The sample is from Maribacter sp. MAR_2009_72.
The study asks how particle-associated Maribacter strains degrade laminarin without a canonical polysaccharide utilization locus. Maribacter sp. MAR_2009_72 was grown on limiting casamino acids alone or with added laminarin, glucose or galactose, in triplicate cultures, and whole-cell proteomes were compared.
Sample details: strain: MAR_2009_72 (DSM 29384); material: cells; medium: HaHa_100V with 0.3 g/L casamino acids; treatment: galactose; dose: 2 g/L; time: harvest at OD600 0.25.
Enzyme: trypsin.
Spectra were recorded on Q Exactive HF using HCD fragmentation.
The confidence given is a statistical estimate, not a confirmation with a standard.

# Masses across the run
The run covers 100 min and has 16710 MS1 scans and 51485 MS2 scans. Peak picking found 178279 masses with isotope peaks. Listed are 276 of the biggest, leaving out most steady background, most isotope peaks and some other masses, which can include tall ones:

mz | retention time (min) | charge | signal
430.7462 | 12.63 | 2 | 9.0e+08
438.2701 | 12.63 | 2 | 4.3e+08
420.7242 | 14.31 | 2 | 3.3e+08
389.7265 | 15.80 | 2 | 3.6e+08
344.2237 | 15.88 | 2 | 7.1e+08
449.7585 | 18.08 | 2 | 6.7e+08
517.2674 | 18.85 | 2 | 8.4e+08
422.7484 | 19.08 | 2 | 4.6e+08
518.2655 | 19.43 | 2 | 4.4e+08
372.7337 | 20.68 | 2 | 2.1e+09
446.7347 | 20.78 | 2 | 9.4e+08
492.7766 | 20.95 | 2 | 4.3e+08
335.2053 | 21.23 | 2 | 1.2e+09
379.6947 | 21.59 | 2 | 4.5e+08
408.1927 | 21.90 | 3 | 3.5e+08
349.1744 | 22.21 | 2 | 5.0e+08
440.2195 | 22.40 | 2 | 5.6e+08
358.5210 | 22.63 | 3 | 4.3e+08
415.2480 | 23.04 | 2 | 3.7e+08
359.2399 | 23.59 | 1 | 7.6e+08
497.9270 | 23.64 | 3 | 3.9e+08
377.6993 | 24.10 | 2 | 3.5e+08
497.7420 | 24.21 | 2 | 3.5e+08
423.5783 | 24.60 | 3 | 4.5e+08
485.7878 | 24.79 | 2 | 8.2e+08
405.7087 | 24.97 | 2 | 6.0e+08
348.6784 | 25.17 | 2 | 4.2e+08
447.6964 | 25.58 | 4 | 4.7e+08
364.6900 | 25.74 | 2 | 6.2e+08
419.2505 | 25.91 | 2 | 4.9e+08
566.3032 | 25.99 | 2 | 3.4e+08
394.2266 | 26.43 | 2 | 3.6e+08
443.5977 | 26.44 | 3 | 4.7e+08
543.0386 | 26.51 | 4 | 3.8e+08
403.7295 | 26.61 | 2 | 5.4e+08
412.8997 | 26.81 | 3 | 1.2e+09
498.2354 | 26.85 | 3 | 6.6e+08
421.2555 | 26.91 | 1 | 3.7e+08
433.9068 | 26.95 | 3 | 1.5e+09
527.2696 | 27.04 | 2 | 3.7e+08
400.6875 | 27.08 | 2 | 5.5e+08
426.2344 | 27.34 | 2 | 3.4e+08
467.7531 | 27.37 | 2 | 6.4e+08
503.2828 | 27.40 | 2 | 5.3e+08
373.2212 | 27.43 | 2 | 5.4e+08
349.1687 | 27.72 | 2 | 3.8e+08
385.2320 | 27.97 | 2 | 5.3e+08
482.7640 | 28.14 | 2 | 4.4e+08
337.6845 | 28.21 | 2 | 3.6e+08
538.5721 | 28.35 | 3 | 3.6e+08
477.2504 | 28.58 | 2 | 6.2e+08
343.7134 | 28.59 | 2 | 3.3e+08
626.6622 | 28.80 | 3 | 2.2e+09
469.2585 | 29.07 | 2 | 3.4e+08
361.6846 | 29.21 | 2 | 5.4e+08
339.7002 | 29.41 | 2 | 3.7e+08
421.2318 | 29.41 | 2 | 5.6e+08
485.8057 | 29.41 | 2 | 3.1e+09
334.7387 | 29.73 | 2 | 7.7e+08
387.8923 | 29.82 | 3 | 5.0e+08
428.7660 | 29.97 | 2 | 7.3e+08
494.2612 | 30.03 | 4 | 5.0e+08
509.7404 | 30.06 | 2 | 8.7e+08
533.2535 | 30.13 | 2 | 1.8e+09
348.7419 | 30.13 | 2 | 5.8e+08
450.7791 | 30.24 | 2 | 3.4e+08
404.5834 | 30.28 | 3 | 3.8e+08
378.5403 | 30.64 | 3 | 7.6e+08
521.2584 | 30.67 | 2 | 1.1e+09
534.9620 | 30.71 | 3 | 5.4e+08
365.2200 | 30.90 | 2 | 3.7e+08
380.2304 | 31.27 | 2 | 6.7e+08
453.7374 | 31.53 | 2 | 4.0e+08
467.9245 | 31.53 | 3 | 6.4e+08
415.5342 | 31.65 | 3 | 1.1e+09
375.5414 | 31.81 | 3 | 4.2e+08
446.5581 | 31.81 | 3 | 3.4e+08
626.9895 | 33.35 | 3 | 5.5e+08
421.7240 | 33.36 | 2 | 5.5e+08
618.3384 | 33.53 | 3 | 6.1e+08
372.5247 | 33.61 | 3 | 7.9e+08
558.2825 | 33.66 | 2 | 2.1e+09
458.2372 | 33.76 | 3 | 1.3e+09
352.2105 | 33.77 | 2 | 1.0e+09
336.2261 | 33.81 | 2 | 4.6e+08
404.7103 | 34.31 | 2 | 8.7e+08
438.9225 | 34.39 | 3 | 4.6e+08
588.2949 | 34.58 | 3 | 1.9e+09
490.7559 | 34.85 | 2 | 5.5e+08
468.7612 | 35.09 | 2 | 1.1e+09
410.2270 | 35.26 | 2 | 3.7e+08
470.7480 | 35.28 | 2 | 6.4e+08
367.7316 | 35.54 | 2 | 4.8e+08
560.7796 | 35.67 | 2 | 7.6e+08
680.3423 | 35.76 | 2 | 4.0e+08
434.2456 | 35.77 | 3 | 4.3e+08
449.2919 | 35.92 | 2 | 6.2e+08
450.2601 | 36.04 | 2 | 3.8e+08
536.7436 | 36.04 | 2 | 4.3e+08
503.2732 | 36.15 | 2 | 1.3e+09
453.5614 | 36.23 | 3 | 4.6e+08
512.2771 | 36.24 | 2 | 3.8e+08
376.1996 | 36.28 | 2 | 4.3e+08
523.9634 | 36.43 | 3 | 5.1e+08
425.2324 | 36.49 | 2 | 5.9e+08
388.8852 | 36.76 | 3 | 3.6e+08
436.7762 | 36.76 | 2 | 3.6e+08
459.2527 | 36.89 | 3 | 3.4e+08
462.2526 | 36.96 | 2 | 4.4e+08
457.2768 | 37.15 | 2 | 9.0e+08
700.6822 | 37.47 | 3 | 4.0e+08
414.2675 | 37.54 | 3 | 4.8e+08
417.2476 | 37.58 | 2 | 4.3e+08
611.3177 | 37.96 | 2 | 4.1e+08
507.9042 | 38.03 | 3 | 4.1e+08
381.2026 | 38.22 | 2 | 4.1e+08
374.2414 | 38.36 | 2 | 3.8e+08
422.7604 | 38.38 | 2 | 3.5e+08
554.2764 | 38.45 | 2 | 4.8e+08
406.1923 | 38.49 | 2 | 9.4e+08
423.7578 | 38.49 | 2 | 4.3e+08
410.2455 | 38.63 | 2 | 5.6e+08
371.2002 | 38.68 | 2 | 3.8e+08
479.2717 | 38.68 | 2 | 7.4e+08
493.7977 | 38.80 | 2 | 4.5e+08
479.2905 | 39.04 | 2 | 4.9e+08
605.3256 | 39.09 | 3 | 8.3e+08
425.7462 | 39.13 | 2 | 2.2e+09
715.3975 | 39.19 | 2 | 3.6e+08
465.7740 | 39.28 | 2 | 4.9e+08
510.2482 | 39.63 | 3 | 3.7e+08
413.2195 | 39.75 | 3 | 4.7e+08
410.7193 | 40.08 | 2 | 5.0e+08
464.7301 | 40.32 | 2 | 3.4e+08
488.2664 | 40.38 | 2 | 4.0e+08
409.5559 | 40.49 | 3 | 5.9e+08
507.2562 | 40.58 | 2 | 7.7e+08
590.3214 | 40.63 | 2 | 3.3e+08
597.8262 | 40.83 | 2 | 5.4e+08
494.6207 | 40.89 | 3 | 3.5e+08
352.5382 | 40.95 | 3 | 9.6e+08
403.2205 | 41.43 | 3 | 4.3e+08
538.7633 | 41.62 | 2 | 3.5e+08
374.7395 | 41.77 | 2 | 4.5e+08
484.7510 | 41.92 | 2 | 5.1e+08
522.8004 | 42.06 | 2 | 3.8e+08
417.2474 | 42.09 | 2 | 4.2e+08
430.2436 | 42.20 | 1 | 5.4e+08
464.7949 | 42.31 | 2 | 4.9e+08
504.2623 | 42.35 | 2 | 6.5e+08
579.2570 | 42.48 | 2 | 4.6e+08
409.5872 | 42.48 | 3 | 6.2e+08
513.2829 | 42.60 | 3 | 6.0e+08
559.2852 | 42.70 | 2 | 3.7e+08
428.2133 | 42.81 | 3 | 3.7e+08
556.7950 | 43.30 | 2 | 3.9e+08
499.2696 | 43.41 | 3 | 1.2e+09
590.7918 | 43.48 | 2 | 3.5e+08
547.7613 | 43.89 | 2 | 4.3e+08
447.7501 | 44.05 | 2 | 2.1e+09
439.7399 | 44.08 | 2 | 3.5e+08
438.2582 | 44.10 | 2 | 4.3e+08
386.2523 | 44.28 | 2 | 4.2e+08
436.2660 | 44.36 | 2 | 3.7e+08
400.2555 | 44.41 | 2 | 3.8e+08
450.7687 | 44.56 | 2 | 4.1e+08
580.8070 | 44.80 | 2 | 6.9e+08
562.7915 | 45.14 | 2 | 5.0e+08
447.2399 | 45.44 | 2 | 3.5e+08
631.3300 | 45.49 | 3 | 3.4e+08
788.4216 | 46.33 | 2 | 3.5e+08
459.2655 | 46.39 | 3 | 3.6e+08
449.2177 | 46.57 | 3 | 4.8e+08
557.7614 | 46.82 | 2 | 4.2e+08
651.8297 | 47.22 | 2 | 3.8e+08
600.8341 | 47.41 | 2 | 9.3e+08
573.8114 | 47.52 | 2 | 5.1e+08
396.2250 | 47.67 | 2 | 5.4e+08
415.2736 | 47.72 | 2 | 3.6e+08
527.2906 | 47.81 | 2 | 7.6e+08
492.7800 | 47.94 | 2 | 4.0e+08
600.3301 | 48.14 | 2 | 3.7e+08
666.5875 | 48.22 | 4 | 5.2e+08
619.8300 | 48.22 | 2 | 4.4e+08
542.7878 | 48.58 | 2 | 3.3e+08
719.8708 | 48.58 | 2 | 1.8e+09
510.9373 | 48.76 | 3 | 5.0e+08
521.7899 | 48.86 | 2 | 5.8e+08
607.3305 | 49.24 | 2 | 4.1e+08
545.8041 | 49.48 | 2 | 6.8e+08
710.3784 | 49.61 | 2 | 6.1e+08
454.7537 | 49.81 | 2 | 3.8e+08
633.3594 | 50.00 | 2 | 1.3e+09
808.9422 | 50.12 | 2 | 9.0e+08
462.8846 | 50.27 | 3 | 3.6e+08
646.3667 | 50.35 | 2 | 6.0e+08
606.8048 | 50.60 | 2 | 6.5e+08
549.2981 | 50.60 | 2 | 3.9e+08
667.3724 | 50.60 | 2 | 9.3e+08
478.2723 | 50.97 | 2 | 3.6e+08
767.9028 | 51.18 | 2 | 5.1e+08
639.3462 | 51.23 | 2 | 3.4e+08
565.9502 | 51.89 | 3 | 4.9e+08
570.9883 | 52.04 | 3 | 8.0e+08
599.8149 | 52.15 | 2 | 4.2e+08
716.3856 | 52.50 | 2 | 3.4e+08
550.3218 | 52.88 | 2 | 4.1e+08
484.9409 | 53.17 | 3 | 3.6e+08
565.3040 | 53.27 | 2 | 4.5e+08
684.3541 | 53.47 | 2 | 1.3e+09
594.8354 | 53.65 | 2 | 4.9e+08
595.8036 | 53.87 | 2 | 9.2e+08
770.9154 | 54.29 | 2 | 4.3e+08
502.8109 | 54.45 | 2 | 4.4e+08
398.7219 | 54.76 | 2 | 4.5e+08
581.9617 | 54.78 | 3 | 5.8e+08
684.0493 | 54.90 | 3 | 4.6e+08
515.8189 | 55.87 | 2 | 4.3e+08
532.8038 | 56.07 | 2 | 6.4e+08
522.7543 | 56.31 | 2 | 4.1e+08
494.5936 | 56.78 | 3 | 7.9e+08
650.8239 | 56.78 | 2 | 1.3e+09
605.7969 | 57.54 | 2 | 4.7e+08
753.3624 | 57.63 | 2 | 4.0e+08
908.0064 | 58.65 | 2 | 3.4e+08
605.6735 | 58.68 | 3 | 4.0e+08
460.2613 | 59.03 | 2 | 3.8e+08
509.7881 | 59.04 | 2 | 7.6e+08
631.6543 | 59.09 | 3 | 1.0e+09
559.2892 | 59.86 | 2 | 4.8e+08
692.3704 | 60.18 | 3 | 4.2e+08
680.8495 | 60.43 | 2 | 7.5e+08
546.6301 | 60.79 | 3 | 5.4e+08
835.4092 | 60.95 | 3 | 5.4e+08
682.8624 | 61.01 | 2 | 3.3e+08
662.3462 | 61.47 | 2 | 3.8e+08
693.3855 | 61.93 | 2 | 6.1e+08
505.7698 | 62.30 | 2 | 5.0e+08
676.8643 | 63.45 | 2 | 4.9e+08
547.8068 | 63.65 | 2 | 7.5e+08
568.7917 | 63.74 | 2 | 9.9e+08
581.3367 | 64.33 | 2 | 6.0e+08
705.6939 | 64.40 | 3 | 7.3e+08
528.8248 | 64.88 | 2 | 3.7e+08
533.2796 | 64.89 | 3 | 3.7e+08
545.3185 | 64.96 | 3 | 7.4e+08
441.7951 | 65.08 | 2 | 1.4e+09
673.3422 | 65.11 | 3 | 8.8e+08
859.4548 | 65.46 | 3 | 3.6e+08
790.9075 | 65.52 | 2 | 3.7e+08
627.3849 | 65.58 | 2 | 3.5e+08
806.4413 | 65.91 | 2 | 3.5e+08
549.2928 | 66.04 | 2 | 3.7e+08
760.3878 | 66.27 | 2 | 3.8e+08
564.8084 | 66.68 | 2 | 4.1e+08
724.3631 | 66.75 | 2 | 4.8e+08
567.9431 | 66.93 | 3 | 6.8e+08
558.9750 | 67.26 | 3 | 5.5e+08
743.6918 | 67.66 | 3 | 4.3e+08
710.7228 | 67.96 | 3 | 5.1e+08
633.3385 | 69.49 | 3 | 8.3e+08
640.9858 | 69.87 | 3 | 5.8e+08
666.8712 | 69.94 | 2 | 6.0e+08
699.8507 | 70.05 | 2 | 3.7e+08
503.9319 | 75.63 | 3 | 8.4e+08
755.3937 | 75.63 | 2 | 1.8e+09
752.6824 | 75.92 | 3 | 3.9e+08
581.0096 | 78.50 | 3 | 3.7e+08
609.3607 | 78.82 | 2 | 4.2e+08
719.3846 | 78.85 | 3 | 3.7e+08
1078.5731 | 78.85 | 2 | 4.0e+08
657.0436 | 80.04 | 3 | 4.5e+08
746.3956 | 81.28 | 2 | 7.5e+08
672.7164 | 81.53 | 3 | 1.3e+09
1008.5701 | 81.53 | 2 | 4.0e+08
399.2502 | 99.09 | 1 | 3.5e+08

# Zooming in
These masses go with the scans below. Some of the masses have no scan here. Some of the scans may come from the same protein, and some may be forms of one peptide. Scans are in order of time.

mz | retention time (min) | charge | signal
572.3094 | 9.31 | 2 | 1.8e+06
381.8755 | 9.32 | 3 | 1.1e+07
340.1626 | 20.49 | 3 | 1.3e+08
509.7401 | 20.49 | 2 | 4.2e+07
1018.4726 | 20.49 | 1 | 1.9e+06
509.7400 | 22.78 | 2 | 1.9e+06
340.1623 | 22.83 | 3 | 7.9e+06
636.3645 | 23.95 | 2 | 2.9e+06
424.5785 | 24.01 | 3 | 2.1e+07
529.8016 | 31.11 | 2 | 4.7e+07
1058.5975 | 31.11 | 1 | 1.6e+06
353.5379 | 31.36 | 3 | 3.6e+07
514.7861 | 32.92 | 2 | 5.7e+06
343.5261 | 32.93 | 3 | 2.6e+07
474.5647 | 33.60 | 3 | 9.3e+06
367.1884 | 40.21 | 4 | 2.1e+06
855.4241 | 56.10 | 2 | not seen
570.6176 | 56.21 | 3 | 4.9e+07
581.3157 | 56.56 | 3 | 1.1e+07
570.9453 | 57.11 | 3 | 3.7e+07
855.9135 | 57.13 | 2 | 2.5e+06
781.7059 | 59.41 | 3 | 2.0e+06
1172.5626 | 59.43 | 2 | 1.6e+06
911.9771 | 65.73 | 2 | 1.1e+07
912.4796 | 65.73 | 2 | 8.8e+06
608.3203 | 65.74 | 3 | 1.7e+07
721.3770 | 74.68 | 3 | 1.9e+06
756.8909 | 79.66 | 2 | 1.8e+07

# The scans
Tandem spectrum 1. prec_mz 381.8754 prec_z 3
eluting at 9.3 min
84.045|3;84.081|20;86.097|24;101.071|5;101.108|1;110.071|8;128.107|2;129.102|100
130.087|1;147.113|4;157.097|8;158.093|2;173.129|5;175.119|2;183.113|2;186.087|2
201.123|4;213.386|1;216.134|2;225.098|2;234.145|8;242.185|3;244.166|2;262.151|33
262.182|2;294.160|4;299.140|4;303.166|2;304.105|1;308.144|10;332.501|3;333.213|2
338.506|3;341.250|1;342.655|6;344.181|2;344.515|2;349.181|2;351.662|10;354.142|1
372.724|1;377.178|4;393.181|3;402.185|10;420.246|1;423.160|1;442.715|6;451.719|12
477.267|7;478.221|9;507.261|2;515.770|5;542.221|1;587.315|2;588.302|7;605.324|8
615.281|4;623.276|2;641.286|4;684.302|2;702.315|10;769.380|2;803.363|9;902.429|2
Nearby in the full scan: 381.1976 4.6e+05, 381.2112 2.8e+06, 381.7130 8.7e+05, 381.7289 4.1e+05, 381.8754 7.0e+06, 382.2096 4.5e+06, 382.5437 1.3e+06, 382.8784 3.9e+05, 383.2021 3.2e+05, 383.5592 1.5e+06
Best candidate: LKVTSHTDSR [99%]
Fragment ions: imm(K-NH3) (84.081) | imm(L/I) (86.097) | imm(K) (101.108) | imm(H) (110.071) | y1-NH3 (158.093) | internal VT-CO (173.129) | y1 (175.119) | internal VT-H2O (183.113) | internal VT (201.123) | internal SH (225.098) | b2 (242.185) | y2 (262.151) | y5-H2O++ (299.140) | y5++ (308.144) | b3 (341.250) | y6-H2O++ (342.655) | y9+++ (344.181) | y6++ (351.662) | internal HTD (354.142) | y3 (377.178) | y7-H2O++ (393.181) | y7++ (402.185) | y8-H2O++ (442.715) | y8++ (451.719) | y4 (478.221) | y9-NH3++ (507.261) | y9++ (515.770) | y5 (615.281) | y6-H2O (684.302) | y6 (702.315) | y7 (803.363) | y8 (902.429)

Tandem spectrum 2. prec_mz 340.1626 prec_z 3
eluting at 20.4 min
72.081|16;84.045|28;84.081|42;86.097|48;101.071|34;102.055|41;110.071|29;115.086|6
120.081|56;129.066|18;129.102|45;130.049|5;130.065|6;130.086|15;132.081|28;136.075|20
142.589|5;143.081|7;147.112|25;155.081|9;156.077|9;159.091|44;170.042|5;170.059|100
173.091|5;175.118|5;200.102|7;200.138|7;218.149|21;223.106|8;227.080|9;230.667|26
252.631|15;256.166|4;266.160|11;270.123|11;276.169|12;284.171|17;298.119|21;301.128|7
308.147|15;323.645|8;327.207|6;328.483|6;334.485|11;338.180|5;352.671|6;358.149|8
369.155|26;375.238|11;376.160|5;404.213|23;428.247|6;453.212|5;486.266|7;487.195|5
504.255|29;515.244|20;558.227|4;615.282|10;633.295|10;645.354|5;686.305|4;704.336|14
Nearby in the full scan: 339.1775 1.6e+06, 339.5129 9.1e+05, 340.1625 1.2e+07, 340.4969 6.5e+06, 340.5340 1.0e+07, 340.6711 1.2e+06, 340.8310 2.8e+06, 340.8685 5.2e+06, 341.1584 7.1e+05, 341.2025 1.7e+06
Best candidate: WGAAEGYHK [99%]
Fragment ions: imm(E-H2O) (84.045) | imm(K-NH3) (84.081) | imm(E) (102.055) | imm(H) (110.071) | y1-H2O (129.102) | y1-NH3 (130.086) | imm(Y) (136.075) | y2++ (142.589) | y1 (147.112) | imm(W) (159.091) | internal GAA (200.102) | y4++ (252.631) | y2-H2O (266.160) | y2 (284.171) | y5-H2O++ (308.147) | p-NH3+++ (334.485) | y6++ (352.671) | internal GYH (358.149) | internal EGYH (487.195) | y4 (504.255) | y5-H2O (615.282) | y5 (633.295) | y6 (704.336)

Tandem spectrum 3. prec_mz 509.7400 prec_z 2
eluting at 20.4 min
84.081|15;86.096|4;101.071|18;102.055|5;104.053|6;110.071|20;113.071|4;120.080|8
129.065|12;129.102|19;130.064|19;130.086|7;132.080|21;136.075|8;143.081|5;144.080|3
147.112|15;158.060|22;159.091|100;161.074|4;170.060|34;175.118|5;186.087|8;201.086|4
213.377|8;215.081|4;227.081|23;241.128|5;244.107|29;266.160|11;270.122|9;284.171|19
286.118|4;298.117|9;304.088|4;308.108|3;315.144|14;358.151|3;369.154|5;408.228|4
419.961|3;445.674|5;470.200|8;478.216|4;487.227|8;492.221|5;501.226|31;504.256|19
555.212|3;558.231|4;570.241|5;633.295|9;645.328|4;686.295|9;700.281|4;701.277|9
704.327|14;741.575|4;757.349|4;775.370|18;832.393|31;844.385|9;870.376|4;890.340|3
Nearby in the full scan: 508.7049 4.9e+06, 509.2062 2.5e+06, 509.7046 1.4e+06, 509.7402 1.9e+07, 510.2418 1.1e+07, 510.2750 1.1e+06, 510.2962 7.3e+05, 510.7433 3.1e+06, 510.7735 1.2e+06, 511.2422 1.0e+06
The same neutral mass as scan 2, at another charge and at about the same time. Recurring here: scan 2's y1, y2, y4, y5 and y6.
Best candidate: WGAAEGYHK [99%]
Fragment ions: imm(K-NH3) (84.081) | internal GA-CO (101.071) | imm(E) (102.055) | imm(H) (110.071) | internal GA (129.065) | y1-H2O (129.102) | y1-NH3 (130.086) | imm(Y) (136.075) | internal AA (143.081) | y1 (147.112) | imm(W) (159.091) | internal AE (201.086) | b2 (244.107) | y2-H2O (266.160) | y2 (284.171) | b3 (315.144) | internal GYH (358.151) | y4-NH3 (487.227) | p-NH3++ (501.226) | y4 (504.256) | y5 (633.295) | y6 (704.327) | y7 (775.370) | y8 (832.393)

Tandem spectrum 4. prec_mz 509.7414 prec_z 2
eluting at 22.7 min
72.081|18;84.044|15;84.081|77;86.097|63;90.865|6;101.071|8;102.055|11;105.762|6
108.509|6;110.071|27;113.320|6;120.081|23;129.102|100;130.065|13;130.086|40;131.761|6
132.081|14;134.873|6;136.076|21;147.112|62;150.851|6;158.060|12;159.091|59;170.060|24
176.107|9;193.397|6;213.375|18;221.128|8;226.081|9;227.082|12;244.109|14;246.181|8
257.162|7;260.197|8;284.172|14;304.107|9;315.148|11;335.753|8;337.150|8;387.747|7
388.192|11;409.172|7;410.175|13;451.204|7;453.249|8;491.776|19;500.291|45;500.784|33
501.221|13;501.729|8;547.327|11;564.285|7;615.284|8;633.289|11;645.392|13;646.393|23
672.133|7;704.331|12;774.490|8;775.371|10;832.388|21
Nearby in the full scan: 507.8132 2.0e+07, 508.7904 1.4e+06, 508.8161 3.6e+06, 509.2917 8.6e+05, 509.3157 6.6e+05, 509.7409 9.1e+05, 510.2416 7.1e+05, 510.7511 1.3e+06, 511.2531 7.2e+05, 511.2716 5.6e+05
The same neutral mass as scan 2, at another charge, but 2 min later. Shared peaks include that scan's y1, y2, y5 and y6.
Best candidate: WGAAEGYHK [99%]
Fragment ions: imm(E-H2O) (84.044) | imm(K-NH3) (84.081) | imm(E) (102.055) | imm(H) (110.071) | y1-H2O (129.102) | y1-NH3 (130.086) | imm(Y) (136.076) | y1 (147.112) | imm(W) (159.091) | b2 (244.109) | y2 (284.172) | b3 (315.148) | y7++ (388.192) | p-NH3++ (501.221) | y5-H2O (615.284) | y5 (633.289) | y6 (704.331) | y7 (775.371) | y8 (832.388)

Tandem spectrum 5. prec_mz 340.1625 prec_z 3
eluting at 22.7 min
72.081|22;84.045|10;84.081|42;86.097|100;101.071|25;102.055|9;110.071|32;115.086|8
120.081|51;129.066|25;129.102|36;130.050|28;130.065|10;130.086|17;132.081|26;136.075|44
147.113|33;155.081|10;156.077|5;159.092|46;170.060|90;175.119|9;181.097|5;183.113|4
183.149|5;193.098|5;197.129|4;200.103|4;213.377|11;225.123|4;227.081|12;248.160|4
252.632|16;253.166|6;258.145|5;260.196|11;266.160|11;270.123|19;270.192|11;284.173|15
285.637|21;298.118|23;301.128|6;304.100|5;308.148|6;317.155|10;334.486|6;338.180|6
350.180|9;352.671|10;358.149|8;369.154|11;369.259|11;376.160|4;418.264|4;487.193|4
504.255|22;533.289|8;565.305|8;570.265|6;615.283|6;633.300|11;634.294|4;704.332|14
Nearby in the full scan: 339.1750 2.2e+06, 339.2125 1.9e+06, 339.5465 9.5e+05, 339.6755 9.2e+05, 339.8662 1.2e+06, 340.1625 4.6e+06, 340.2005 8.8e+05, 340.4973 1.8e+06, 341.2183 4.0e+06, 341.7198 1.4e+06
Same neutral mass as scan 3, in a different charge state, but 2 min later. The peaks in common include that scan's y1, y2, y4, y5 and y6.
Best candidate: WGAAEGYHK [99%]
Fragment ions: imm(E-H2O) (84.045) | imm(K-NH3) (84.081) | imm(E) (102.055) | imm(H) (110.071) | y1-H2O (129.102) | y1-NH3 (130.086) | imm(Y) (136.075) | y1 (147.113) | imm(W) (159.092) | internal GAA (200.103) | y4++ (252.632) | y2-H2O (266.160) | y2 (284.173) | y5-H2O++ (308.148) | y5++ (317.155) | p-NH3+++ (334.486) | y6++ (352.671) | internal GYH (358.149) | internal EGYH (487.193) | y4 (504.255) | y5-H2O (615.283) | y5 (633.300) | y6 (704.332)

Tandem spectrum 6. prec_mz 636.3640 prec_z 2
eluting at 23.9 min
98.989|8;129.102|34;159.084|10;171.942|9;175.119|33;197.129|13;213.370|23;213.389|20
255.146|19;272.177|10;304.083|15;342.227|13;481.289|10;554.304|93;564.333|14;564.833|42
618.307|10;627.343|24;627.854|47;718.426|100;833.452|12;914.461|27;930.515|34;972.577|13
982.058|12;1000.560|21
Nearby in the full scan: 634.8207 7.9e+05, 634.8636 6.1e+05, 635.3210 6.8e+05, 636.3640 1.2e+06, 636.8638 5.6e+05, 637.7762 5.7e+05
Best candidate: GRKPN[Deamidated]GIYIPR [99%]
From: GMC family oxidoreductase (V1I91_09735, A0ABU7ITY0, Maribacter cobaltidurans)
Fragment ions: y1 (175.119) | y2-NH3 (255.146) | y2 (272.177) | b3 (342.227) | b5 (554.304) | p-NH3++ (627.854) | y6 (718.426) | y7 (833.452) | y8 (930.515) | b9 (1000.560)

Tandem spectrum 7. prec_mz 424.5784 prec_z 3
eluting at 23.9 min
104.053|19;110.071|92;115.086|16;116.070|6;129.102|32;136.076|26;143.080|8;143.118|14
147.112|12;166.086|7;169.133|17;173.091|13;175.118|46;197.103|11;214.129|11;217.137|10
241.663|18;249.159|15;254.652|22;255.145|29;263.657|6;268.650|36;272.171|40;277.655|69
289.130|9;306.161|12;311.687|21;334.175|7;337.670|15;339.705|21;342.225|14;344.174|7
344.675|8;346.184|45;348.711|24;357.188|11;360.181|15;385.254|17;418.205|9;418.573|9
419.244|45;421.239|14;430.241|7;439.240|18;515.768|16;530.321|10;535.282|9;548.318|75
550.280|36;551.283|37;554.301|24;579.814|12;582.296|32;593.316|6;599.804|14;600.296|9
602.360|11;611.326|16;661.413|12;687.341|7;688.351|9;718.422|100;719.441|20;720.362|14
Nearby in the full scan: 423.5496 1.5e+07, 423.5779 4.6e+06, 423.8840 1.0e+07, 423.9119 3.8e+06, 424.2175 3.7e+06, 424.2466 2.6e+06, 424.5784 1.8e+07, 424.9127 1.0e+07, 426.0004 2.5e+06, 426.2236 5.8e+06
The same neutral mass as scan 6, in a different charge state and at about the same time. Recurring here: that scan's b3, b5, y1, y2 and y6.
Best candidate: GRKPN[Deamidated]GIYIPR [98%]
From: GMC family oxidoreductase (V1I91_09735, A0ABU7ITY0, Maribacter cobaltidurans)
Fragment ions: imm(Y) (136.076) | y1 (175.118) | b2-NH3 (197.103) | b2 (214.129) | y2-NH3 (255.145) | b5-H2O++ (268.650) | y2 (272.171) | b5++ (277.655) | internal GIY (334.175) | b3 (342.225) | y3 (385.254) | p-H2O+++ (418.573) | y4 (548.318) | b5 (554.301) | b6-H2O (593.316) | b6 (611.326) | y6 (718.422)

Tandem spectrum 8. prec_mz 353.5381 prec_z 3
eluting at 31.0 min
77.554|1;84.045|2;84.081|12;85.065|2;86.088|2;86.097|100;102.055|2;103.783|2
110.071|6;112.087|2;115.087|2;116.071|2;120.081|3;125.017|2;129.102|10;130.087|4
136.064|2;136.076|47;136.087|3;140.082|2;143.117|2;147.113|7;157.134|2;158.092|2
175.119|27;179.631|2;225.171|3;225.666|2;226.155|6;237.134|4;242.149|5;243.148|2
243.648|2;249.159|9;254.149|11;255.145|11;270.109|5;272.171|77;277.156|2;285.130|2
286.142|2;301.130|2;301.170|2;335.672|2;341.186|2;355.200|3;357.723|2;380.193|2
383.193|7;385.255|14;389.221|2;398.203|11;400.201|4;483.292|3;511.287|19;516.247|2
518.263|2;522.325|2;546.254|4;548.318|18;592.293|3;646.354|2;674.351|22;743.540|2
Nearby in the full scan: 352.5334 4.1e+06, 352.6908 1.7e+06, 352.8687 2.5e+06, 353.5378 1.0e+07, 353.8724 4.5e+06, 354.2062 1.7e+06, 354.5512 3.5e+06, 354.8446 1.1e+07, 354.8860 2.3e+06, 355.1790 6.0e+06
Relative to scan 7, the neutral mass is about 213.12 Da lighter. Shared peaks include scan 7's y1, y2, y3 and y4. Moved by the same mass: scan 7's b6 to 398.203 (b4 here).
Best candidate: KPN[Deamidated]GIYIPR [98%]
From: GMC family oxidoreductase (V1I91_09735, A0ABU7ITY0, Maribacter cobaltidurans)
Fragment ions: imm(K-NH3) (84.081) | imm(L/I) (86.097) | imm(R-NH3) (112.087) | imm(Y) (136.076) | y1-NH3 (158.092) | y1 (175.119) | b2 (226.155) | internal IY-CO (249.159) | y2-NH3 (255.145) | internal PN[Deamidated]G (270.109) | y2 (272.171) | internal IY (277.156) | b4-H2O (380.193) | internal PN[Deamidated]GI (383.193) | y3 (385.255) | b4 (398.203) | a5 (483.292) | b5 (511.287) | internal PN[Deamidated]GIY (546.254) | y4 (548.318) | a6 (646.354) | b6 (674.351)

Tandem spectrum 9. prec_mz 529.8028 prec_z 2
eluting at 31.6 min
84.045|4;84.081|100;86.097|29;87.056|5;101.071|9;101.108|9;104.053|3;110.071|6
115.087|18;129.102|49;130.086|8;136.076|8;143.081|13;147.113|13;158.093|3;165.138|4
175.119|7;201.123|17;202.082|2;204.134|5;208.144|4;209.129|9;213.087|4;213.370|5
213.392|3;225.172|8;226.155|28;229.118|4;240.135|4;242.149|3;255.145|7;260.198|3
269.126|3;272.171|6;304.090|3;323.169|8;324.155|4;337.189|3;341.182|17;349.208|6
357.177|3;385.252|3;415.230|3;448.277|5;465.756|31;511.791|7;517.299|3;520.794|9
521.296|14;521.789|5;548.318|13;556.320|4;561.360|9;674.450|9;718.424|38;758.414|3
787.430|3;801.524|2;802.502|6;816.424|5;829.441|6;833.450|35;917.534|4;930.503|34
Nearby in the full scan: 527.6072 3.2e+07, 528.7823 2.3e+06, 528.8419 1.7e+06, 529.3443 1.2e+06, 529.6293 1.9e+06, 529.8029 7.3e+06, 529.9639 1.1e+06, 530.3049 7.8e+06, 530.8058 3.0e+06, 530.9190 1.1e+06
Same neutral mass as scan 8, at another charge. Shared peaks include that scan's b2, y1, y2, y3 and y4.
Best candidate: KPN[Deamidated]GIYIPR [99%]
From: GMC family oxidoreductase (V1I91_09735, A0ABU7ITY0, Maribacter cobaltidurans)
Fragment ions: imm(K-NH3) (84.081) | imm(L/I) (86.097) | a1 (101.108) | imm(Y) (136.076) | y1-NH3 (158.093) | y1 (175.119) | b2-H2O (208.144) | b2-NH3 (209.129) | internal PN[Deamidated] (213.087) | b2 (226.155) | y2-NH3 (255.145) | y2 (272.171) | b3-H2O (323.169) | b3-NH3 (324.155) | b3 (341.182) | y3 (385.252) | y8++ (465.756) | p-H2O++ (520.794) | y4 (548.318) | y6 (718.424) | b7 (787.430) | y7-NH3 (816.424) | y7 (833.450) | y8 (930.503)

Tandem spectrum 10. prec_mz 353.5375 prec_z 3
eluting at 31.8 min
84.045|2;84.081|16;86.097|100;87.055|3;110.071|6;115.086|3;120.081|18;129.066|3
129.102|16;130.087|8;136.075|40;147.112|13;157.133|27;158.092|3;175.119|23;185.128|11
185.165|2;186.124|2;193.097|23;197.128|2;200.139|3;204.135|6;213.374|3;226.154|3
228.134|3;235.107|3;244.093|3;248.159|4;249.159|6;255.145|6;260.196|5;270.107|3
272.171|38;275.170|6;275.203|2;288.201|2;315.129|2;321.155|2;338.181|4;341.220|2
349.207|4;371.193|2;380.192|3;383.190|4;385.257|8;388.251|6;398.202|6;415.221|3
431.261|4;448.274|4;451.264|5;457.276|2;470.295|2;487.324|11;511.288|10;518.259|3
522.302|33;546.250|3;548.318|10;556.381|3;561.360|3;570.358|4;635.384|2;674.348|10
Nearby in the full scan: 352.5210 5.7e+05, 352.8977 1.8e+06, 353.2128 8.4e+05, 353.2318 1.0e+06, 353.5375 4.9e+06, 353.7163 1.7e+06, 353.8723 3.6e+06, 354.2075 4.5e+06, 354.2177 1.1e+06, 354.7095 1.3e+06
Same neutral mass as scan 9, at another charge and at about the same time. Shared peaks include scan 9's b2, y1, y2, y3 and y4.
Best candidate: KPN[Deamidated]GIYIPR [98%]
From: GMC family oxidoreductase (V1I91_09735, A0ABU7ITY0, Maribacter cobaltidurans)
Fragment ions: imm(K-NH3) (84.081) | imm(L/I) (86.097) | imm(Y) (136.075) | y1-NH3 (158.092) | y1 (175.119) | b2 (226.154) | y2-NH3 (255.145) | internal PN[Deamidated]G (270.107) | y2 (272.171) | b4-H2O (380.192) | internal PN[Deamidated]GI (383.190) | y3 (385.257) | b4 (398.202) | b5 (511.288) | internal PN[Deamidated]GIY (546.250) | y4 (548.318) | b6 (674.348)

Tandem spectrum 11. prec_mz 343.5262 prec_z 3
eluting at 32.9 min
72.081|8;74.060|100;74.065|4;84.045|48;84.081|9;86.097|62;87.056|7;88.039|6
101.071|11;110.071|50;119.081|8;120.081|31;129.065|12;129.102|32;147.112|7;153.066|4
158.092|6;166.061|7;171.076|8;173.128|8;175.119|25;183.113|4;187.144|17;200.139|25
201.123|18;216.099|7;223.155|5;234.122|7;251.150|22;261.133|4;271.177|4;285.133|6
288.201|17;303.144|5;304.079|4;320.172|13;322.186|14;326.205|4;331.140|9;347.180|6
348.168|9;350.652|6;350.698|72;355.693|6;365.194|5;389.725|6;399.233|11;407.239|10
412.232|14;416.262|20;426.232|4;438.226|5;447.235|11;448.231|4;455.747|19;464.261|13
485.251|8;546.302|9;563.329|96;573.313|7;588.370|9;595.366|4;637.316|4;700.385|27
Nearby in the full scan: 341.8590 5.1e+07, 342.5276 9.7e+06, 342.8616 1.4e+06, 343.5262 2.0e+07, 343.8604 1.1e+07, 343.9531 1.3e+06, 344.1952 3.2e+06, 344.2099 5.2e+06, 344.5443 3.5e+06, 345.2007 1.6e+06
Best candidate: TNLHFQLR [99%]
Fragment ions: a1 (74.060) | imm(Q-NH3) (84.045) | imm(L/I) (86.097) | imm(N) (87.056) | imm(Q) (101.071) | imm(H) (110.071) | imm(F) (120.081) | y1-NH3 (158.092) | y1 (175.119) | b2 (216.099) | internal LH-CO (223.155) | internal LH (251.150) | y2-NH3 (271.177) | internal HF (285.133) | y2 (288.201) | y5++ (350.698) | internal NLH (365.194) | y3-NH3 (399.233) | y6++ (407.239) | y3 (416.262) | b4-H2O (448.231) | y7-NH3++ (455.747) | y7++ (464.261) | y4-NH3 (546.302) | y4 (563.329) | y5 (700.385)

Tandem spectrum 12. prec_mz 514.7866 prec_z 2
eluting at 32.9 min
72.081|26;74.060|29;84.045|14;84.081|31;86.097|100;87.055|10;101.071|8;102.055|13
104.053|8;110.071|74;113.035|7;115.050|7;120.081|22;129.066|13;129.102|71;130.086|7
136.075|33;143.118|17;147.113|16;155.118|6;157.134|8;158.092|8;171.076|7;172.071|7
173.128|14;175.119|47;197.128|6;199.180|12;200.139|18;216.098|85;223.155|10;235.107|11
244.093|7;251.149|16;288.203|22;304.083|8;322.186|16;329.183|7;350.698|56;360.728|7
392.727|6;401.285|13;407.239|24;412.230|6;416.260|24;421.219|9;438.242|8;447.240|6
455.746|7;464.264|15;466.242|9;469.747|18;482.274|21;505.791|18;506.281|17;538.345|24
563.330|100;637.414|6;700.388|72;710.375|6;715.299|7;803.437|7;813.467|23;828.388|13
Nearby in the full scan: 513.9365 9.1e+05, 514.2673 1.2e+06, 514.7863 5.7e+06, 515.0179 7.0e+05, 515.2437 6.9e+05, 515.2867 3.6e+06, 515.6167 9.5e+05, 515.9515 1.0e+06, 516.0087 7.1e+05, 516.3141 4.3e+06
Same neutral mass as scan 11, at another charge and at about the same time. Shared peaks include scan 11's y1, y2, y3, y4, y5, y5++, y6++ and y7++.
Best candidate: TNLHFQLR [99%]
Fragment ions: a1 (74.060) | imm(Q-NH3) (84.045) | imm(L/I) (86.097) | imm(N) (87.055) | imm(Q) (101.071) | imm(H) (110.071) | imm(F) (120.081) | y1-NH3 (158.092) | y1 (175.119) | b2 (216.098) | internal LH-CO (223.155) | internal LH (251.149) | y2 (288.203) | b3 (329.183) | y5++ (350.698) | y6++ (407.239) | y3 (416.260) | y7-NH3++ (455.746) | y7++ (464.264) | b4 (466.242) | y4 (563.330) | y5 (700.388) | y6 (813.467)

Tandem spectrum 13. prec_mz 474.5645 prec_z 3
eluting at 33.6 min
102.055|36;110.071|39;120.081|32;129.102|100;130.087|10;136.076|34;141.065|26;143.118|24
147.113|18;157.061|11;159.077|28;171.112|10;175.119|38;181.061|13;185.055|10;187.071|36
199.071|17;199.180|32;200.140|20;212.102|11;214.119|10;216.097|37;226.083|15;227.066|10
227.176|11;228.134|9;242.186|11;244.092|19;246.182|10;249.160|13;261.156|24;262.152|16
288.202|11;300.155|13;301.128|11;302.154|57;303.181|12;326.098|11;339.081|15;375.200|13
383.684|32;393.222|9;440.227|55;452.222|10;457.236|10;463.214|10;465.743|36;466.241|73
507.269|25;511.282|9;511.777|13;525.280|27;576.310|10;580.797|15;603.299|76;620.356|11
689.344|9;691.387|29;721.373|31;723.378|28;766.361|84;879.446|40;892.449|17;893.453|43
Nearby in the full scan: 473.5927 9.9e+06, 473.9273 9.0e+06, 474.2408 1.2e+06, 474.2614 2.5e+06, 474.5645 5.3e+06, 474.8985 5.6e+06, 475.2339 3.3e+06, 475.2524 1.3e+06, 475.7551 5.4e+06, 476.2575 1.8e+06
Best candidate: NEEGIIYHYQR [99%]
Fragment ions: imm(E) (102.055) | imm(H) (110.071) | imm(Y) (136.076) | internal GI-CO (143.118) | internal EG-CO (159.077) | internal GI (171.112) | y1 (175.119) | internal EG (187.071) | internal II-CO (199.180) | a2 (216.097) | b2-H2O (226.083) | b2-NH3 (227.066) | internal II (227.176) | b2 (244.092) | internal EGI (300.155) | internal YH (301.128) | y4++ (302.154) | y2 (303.181) | y5++ (383.684) | y6++ (440.227) | y3 (466.241) | y8++ (525.280) | y9-H2O++ (580.797) | y4 (603.299) | y5 (766.361) | y6 (879.446)

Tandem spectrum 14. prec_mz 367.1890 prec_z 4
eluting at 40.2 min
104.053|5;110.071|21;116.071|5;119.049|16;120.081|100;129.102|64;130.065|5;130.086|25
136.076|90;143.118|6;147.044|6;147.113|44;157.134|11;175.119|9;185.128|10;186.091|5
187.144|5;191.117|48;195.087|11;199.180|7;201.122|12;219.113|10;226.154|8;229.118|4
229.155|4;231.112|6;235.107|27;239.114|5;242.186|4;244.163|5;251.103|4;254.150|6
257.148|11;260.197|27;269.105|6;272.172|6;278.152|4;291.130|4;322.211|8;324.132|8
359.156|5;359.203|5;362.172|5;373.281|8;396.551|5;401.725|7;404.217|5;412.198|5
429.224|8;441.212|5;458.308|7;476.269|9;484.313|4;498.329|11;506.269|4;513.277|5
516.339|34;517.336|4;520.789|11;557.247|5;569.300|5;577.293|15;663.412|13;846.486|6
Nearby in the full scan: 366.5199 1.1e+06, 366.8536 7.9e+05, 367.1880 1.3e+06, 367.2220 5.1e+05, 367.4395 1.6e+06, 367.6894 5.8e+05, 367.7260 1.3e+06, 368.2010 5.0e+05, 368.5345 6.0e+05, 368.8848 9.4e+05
Best candidate: YDFGHELKSEIK [99%]
Fragment ions: imm(H) (110.071) | imm(F) (120.081) | y1-H2O (129.102) | y1-NH3 (130.086) | imm(Y) (136.076) | y1 (147.113) | y2-H2O (242.186) | a2 (251.103) | y2 (260.197) | internal GHE (324.132) | y10+++ (396.551) | y4 (476.269) | y9++ (520.789) | y7 (846.486)

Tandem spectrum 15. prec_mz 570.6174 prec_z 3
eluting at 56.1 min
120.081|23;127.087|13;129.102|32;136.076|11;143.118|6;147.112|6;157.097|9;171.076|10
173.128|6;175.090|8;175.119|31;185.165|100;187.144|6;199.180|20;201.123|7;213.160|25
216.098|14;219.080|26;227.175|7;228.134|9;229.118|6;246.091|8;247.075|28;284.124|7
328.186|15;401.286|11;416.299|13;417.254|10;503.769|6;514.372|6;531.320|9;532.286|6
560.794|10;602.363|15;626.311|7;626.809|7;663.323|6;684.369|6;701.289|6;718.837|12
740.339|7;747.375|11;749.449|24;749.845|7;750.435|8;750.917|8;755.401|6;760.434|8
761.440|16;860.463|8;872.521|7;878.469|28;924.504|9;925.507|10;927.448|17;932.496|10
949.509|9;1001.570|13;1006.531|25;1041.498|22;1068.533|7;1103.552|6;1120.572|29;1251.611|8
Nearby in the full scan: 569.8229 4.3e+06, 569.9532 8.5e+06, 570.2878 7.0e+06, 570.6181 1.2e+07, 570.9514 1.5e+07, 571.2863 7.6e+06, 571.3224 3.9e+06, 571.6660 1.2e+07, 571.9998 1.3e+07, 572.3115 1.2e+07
Best candidate: LVDMMNGAEFADLKR [99%]
Fragment ions: imm(F) (120.081) | y1 (175.119) | a2 (185.165) | internal DL-CO (201.123) | b2 (213.160) | internal DM-CO (219.080) | internal DL (229.118) | internal MN (246.091) | internal DM (247.075) | b3 (328.186) | y3 (416.299) | y9++ (503.769) | y4 (531.320) | y10++ (560.794) | y5 (602.363) | y11++ (626.311) | y11++ M+1 (626.809) | y13-H2O++ (740.339) | y7-H2O (860.463) | y7 (878.469) | y8 (949.509) | y9 (1006.531) | y10-NH3 (1103.552) | y10 (1120.572) | y11 (1251.611)
Probable co-eluting peptide: ILDRGEAGDNVGILLR (3+, m/z 570.99): b2 (227.175) | y3 (401.286) | y4 (514.372) | b6 (684.369) | b7 (755.401) | b9 (927.448) | b10 (1041.498)

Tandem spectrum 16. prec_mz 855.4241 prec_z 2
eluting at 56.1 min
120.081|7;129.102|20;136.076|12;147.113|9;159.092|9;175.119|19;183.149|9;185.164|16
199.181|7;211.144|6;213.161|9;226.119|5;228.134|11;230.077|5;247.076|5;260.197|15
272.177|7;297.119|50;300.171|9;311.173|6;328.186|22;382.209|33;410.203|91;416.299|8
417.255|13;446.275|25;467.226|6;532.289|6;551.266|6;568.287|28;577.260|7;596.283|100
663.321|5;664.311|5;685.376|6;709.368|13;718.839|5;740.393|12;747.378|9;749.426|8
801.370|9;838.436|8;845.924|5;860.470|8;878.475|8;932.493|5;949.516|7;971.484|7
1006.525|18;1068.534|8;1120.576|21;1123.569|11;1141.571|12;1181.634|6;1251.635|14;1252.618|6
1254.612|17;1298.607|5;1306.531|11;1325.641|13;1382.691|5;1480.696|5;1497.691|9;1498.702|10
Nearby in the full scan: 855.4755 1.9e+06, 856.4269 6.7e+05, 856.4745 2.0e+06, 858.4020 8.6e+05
The same neutral mass as scan 15, in a different charge state and at about the same time. Recurring here: scan 15's b3, y1, y3, y7, y8, y9, y10 and y11.
Best candidate: LVDMMNGAEFADLKR [99%]
Fragment ions: imm(F) (120.081) | y1 (175.119) | a2 (185.164) | b2 (213.161) | b3 (328.186) | y3 (416.299) | y6 (749.426) | y7-H2O (860.470) | y7 (878.475) | y8-NH3 (932.493) | y8 (949.516) | y9 (1006.525) | y10 (1120.576) | y11 (1251.635) | y13 (1497.691) | y13 M+1 (1498.702)

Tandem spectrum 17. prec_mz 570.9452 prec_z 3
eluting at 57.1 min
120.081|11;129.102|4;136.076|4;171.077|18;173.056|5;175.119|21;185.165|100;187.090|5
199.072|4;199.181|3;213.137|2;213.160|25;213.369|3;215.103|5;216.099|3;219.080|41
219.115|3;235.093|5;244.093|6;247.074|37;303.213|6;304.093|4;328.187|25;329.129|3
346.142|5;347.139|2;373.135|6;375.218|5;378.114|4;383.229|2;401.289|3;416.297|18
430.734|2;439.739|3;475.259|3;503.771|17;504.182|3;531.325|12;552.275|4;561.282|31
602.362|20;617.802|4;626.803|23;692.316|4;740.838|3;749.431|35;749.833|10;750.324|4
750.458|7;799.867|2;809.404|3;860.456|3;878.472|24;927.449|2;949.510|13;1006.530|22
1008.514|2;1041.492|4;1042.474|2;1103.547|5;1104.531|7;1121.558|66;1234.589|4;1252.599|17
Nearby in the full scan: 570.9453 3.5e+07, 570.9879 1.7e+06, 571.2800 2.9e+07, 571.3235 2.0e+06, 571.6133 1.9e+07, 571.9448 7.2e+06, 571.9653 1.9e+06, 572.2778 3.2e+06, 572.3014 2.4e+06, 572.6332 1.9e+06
Against scan 16, the neutral mass is about 0.98 Da heavier. Shared peaks include scan 16's b2, b3, y1, y3, y6, y7, y8 and y9. Moved by the same mass: scan 16's y10 to 1121.558, y11 to 1252.599.
Best candidate: LVDMMN[Deamidated]GAEFADLKR [99%]
Fragment ions: imm(F) (120.081) | internal N[Deamidated]G (173.056) | y1 (175.119) | a2 (185.165) | b2 (213.160) | internal VD (215.103) | internal DM-CO (219.080) | internal FA (219.115) | internal N[Deamidated]GA (244.093) | internal DM (247.074) | y2 (303.213) | b3 (328.187) | internal VDM (346.142) | internal N[Deamidated]GAE (373.135) | y6++ (375.218) | internal DMM (378.114) | y3 (416.297) | y7-H2O++ (430.734) | y7++ (439.739) | y8++ (475.259) | y9++ (503.771) | y4 (531.325) | y10-H2O++ (552.275) | y10++ (561.282) | y5 (602.362) | y11-H2O++ (617.802) | y11++ (626.803) | y13-H2O++ (740.838) | y6 (749.431) | y13++ (749.833) | y7-H2O (860.456) | y7 (878.472) | y8 (949.510) | y9 (1006.530) | y10-H2O (1103.547) | y10-NH3 (1104.531) | y10 (1121.558) | y11-H2O (1234.589) | y11 (1252.599)

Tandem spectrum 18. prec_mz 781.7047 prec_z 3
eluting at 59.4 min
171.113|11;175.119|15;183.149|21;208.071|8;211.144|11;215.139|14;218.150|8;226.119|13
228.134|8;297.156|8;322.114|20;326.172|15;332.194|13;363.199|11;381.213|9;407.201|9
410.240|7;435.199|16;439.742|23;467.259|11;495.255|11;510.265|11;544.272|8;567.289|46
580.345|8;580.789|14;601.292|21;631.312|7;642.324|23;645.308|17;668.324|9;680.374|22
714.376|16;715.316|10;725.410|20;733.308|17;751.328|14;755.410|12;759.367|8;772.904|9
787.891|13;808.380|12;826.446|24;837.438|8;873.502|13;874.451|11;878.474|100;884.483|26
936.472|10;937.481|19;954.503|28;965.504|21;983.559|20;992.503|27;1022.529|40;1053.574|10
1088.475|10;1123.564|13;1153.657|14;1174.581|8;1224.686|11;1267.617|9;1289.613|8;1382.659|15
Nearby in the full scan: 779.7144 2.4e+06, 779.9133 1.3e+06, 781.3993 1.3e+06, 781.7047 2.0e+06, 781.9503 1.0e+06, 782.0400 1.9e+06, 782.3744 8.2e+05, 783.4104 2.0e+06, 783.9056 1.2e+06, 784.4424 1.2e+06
Best candidate: SDIGTGGYPIDGSTGSPTIGFSTR [99%]
Fragment ions: y1 (175.119) | internal PID (326.172) | y3 (363.199) | y8++ (439.742) | y4 (510.265) | y5 (567.289) | y6 (680.374) | b8-H2O (733.308) | b8 (751.328) | y16-H2O++ (787.891) | y8 (878.474) | y9 (965.504) | y10 (1022.529) | y11 (1123.564) | y13 (1267.617) | y14 (1382.659)

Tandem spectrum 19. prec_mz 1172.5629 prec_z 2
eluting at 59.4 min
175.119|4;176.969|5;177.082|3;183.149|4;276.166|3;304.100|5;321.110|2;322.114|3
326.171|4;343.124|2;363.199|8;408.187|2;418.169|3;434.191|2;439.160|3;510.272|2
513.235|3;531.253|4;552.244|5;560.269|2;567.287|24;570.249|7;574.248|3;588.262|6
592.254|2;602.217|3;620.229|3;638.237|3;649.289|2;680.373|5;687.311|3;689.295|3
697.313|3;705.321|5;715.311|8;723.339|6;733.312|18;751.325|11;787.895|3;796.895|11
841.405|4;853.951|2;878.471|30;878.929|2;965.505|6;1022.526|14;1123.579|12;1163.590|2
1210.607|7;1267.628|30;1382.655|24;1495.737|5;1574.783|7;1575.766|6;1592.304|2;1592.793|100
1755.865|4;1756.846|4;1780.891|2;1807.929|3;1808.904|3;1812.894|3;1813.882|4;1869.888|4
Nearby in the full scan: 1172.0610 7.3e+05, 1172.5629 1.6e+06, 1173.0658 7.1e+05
Best candidate: SDIGTGGYPIDGSTGSPTIGFSTR at M+1 [99%]
Fragment ions: y1 (175.119) | y2 (276.166) | internal PID (326.171) | y3 (363.199) | y4 (510.272) | b6-H2O (513.235) | a7 (560.269) | y5 (567.287) | b7-H2O (570.249) | b7 (588.262) | y6 (680.373) | b8-H2O (733.312) | b8 (751.325) | y16-H2O++ (787.895) | y16++ (796.895) | y8 (878.471) | y9 (965.505) | y10 (1022.526) | y11 (1123.579) | y12 (1210.607) | y13 (1267.628) | y14 (1382.655) | y15 (1495.737) | y16-H2O (1574.783) | y16-NH3 (1575.766) | y16 (1592.793) | y17 (1755.865) | y19 (1869.888)

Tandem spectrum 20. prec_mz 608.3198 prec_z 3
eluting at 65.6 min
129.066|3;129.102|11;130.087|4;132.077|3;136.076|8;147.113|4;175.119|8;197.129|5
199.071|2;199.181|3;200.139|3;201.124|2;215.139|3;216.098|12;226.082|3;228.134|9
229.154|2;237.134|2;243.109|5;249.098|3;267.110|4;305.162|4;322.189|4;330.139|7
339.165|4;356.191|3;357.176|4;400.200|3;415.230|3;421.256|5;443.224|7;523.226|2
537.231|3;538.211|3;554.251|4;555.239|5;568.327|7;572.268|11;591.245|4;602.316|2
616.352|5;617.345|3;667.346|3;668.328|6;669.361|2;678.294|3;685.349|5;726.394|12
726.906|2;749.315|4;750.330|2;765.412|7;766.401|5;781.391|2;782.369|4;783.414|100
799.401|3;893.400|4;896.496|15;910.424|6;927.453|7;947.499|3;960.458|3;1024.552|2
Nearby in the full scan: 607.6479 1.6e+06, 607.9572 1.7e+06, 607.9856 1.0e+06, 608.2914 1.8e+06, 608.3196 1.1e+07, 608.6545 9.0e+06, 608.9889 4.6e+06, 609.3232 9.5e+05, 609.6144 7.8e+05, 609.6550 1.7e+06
Best candidate: TNNLELNQIGGTFVFR [99%]
Fragment ions: y1 (175.119) | b2-NH3 (199.071) | internal NL-CO (200.139) | b2 (216.098) | internal NL (228.134) | internal NQ (243.109) | y2-NH3 (305.162) | y2 (322.189) | b3 (330.139) | internal NLE-H2O (339.165) | internal LNQ (356.191) | internal NLE (357.176) | a4 (415.230) | y3 (421.256) | b4 (443.224) | b5-H2O (554.251) | b5-NH3 (555.239) | y4 (568.327) | b5 (572.268) | p-H2O+++ (602.316) | y11-H2O++ (617.345) | b6-H2O (667.346) | b6-NH3 (668.328) | y5 (669.361) | b6 (685.349) | y6 (726.394) | y7-H2O (765.412) | y7-NH3 (766.401) | b7-H2O (781.391) | b7-NH3 (782.369) | y7 (783.414) | b7 (799.401) | y8 (896.496) | b8-NH3 (910.424) | b8 (927.453) | y9 (1024.552)

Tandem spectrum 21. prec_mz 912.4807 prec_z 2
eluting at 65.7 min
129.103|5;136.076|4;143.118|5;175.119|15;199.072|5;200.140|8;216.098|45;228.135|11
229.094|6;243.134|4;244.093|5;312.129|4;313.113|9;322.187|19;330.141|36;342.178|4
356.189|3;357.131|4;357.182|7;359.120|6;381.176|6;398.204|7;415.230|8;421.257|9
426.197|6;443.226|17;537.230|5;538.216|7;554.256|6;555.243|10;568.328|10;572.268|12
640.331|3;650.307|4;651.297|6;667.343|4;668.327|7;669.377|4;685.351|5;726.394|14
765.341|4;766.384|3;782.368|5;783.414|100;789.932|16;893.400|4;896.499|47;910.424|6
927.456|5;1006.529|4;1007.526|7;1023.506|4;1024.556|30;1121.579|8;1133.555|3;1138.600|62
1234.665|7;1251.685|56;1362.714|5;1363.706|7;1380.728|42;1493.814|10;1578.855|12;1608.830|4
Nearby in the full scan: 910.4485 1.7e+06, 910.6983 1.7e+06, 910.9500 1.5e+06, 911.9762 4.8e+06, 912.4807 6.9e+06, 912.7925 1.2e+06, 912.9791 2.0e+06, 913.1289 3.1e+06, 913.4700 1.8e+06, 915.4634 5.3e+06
Best candidate: TNNLELNQIGGTFVFR at M+1 [99%]
Fragment ions: y1 (175.119) | b2-NH3 (199.072) | internal NL-CO (200.140) | b2 (216.098) | internal NL (228.135) | internal NN (229.094) | internal LE (243.134) | b3-H2O (312.129) | b3-NH3 (313.113) | y2 (322.187) | b3 (330.141) | internal NNL (342.178) | a4 (415.230) | y3 (421.257) | b4-NH3 (426.197) | b4 (443.226) | b5-H2O (554.256) | b5-NH3 (555.243) | y4 (568.328) | b5 (572.268) | b6-H2O (667.343) | b6-NH3 (668.327) | y5 (669.377) | b6 (685.351) | y6 (726.394) | y7-NH3 (766.384) | b7-NH3 (782.368) | y7 (783.414) | y8 (896.499) | b8-NH3 (910.424) | b8 (927.456) | y9-NH3 (1007.526) | b9-NH3 (1023.506) | y9 (1024.556) | y10-NH3 (1121.579) | y10 (1138.600) | y11-NH3 (1234.665) | y11 (1251.685) | y12-H2O (1362.714) | y12-NH3 (1363.706) | y12 (1380.728) | y13 (1493.814)

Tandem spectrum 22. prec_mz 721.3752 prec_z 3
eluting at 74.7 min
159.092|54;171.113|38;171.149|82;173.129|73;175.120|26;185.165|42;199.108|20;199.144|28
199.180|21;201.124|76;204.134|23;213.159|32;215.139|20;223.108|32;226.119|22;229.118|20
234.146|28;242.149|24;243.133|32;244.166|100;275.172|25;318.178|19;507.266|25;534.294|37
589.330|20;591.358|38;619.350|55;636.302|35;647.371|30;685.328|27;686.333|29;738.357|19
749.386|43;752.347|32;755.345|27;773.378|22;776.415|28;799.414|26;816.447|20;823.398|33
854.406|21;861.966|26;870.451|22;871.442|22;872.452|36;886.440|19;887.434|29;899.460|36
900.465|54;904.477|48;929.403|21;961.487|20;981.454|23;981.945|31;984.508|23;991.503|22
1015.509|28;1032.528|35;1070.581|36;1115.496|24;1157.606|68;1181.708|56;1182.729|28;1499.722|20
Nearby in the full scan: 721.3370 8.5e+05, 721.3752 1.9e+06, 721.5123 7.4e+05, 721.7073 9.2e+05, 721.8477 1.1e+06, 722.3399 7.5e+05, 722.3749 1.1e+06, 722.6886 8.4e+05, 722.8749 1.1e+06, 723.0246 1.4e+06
Best candidate: SILEENSMLIQQEISNVSK [99%]
Fragment ions: a2 (173.129) | b2 (201.124) | y2 (234.146) | y5 (534.294) | y6 (647.371) | b6 (686.333) | b7-H2O (755.345) | b7 (773.378) | y7 (776.415) | y8-NH3 (887.434) | y8 (904.477) | y9-NH3 (1015.509) | y9 (1032.528)

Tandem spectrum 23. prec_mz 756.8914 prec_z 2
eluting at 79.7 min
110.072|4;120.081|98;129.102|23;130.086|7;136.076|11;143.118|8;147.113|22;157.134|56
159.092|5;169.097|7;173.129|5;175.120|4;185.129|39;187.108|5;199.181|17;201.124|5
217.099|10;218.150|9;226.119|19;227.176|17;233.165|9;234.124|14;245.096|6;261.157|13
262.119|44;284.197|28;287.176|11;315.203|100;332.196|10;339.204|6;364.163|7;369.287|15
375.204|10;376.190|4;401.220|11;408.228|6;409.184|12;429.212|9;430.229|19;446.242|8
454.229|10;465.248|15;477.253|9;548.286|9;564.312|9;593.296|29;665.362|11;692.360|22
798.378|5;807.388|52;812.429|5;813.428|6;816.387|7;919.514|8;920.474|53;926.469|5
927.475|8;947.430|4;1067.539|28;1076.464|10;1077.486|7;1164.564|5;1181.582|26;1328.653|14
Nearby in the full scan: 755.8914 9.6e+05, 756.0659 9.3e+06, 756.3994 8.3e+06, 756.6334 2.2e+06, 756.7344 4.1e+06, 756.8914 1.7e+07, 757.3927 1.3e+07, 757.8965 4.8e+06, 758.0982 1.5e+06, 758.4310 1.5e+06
Best candidate: ALFNFLDVYDPAK [99%]
Fragment ions: imm(F) (120.081) | y1-H2O (129.102) | y1-NH3 (130.086) | imm(Y) (136.076) | y1 (147.113) | a2 (157.134) | internal PA (169.097) | b2 (185.129) | y2-NH3 (201.124) | y2 (218.150) | internal FN-CO (234.124) | internal FN (262.119) | y3 (315.203) | b3 (332.196) | internal LFN (375.204) | internal FNF (409.184) | b4-NH3 (429.212) | y4 (430.229) | b4 (446.242) | y5 (593.296) | y6 (692.360) | y7 (807.388) | y9 (1067.539) | y10-NH3 (1164.564) | y10 (1181.582) | y11 (1328.653)
Probable co-eluting peptide: LLGIPQLDAETSTNFTVGFGGK (3+, m/z 755.73): b2 (227.176) | y3 (261.157) | b3 (284.197) | y5 (465.248) | y6 (564.312) | y7 (665.362) | y8 (812.429) | y9 (926.469)

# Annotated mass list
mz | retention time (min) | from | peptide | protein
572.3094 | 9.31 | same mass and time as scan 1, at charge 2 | LKVTSHTDSR | -
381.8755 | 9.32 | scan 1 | LKVTSHTDSR | -
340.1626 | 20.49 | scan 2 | WGAAEGYHK | -
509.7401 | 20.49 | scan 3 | WGAAEGYHK | -
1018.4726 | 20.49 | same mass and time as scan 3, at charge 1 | WGAAEGYHK | -
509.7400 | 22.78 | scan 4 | WGAAEGYHK | -
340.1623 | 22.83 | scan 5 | WGAAEGYHK | -
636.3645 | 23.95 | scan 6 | GRKPN[Deamidated]GIYIPR | GMC family oxidoreductase (A0ABU7ITY0)
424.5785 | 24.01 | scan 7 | GRKPN[Deamidated]GIYIPR | GMC family oxidoreductase (A0ABU7ITY0)
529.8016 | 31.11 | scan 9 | KPN[Deamidated]GIYIPR | GMC family oxidoreductase (A0ABU7ITY0)
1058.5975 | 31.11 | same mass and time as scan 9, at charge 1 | KPN[Deamidated]GIYIPR | GMC family oxidoreductase (A0ABU7ITY0)
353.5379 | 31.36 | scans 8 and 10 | KPN[Deamidated]GIYIPR | GMC family oxidoreductase (A0ABU7ITY0)
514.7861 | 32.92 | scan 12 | TNLHFQLR | -
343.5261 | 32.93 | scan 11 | TNLHFQLR | -
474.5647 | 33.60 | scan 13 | NEEGIIYHYQR | -
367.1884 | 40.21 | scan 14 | YDFGHELKSEIK | -
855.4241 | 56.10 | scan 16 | LVDMMNGAEFADLKR | -
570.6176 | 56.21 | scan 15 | LVDMMNGAEFADLKR | -
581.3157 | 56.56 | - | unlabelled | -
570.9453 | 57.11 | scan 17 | LVDMMN[Deamidated]GAEFADLKR | -
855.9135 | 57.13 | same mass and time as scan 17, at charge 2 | LVDMMN[Deamidated]GAEFADLKR | -
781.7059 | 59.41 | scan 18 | SDIGTGGYPIDGSTGSPTIGFSTR | -
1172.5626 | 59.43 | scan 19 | SDIGTGGYPIDGSTGSPTIGFSTR at M+1 | -
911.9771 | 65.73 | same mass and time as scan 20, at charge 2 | TNNLELNQIGGTFVFR | -
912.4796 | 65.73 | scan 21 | TNNLELNQIGGTFVFR at M+1 | -
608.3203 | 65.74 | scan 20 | TNNLELNQIGGTFVFR | -
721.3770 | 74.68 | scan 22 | SILEENSMLIQQEISNVSK | -
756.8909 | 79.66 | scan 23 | ALFNFLDVYDPAK | -

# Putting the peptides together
- Scans 6, 7, 8, 9 and 10: 2 peptides of GMC family oxidoreductase (V1I91_09735, A0ABU7ITY0, Maribacter cobaltidurans). These scans cover residues 361-371 of its 570 residues.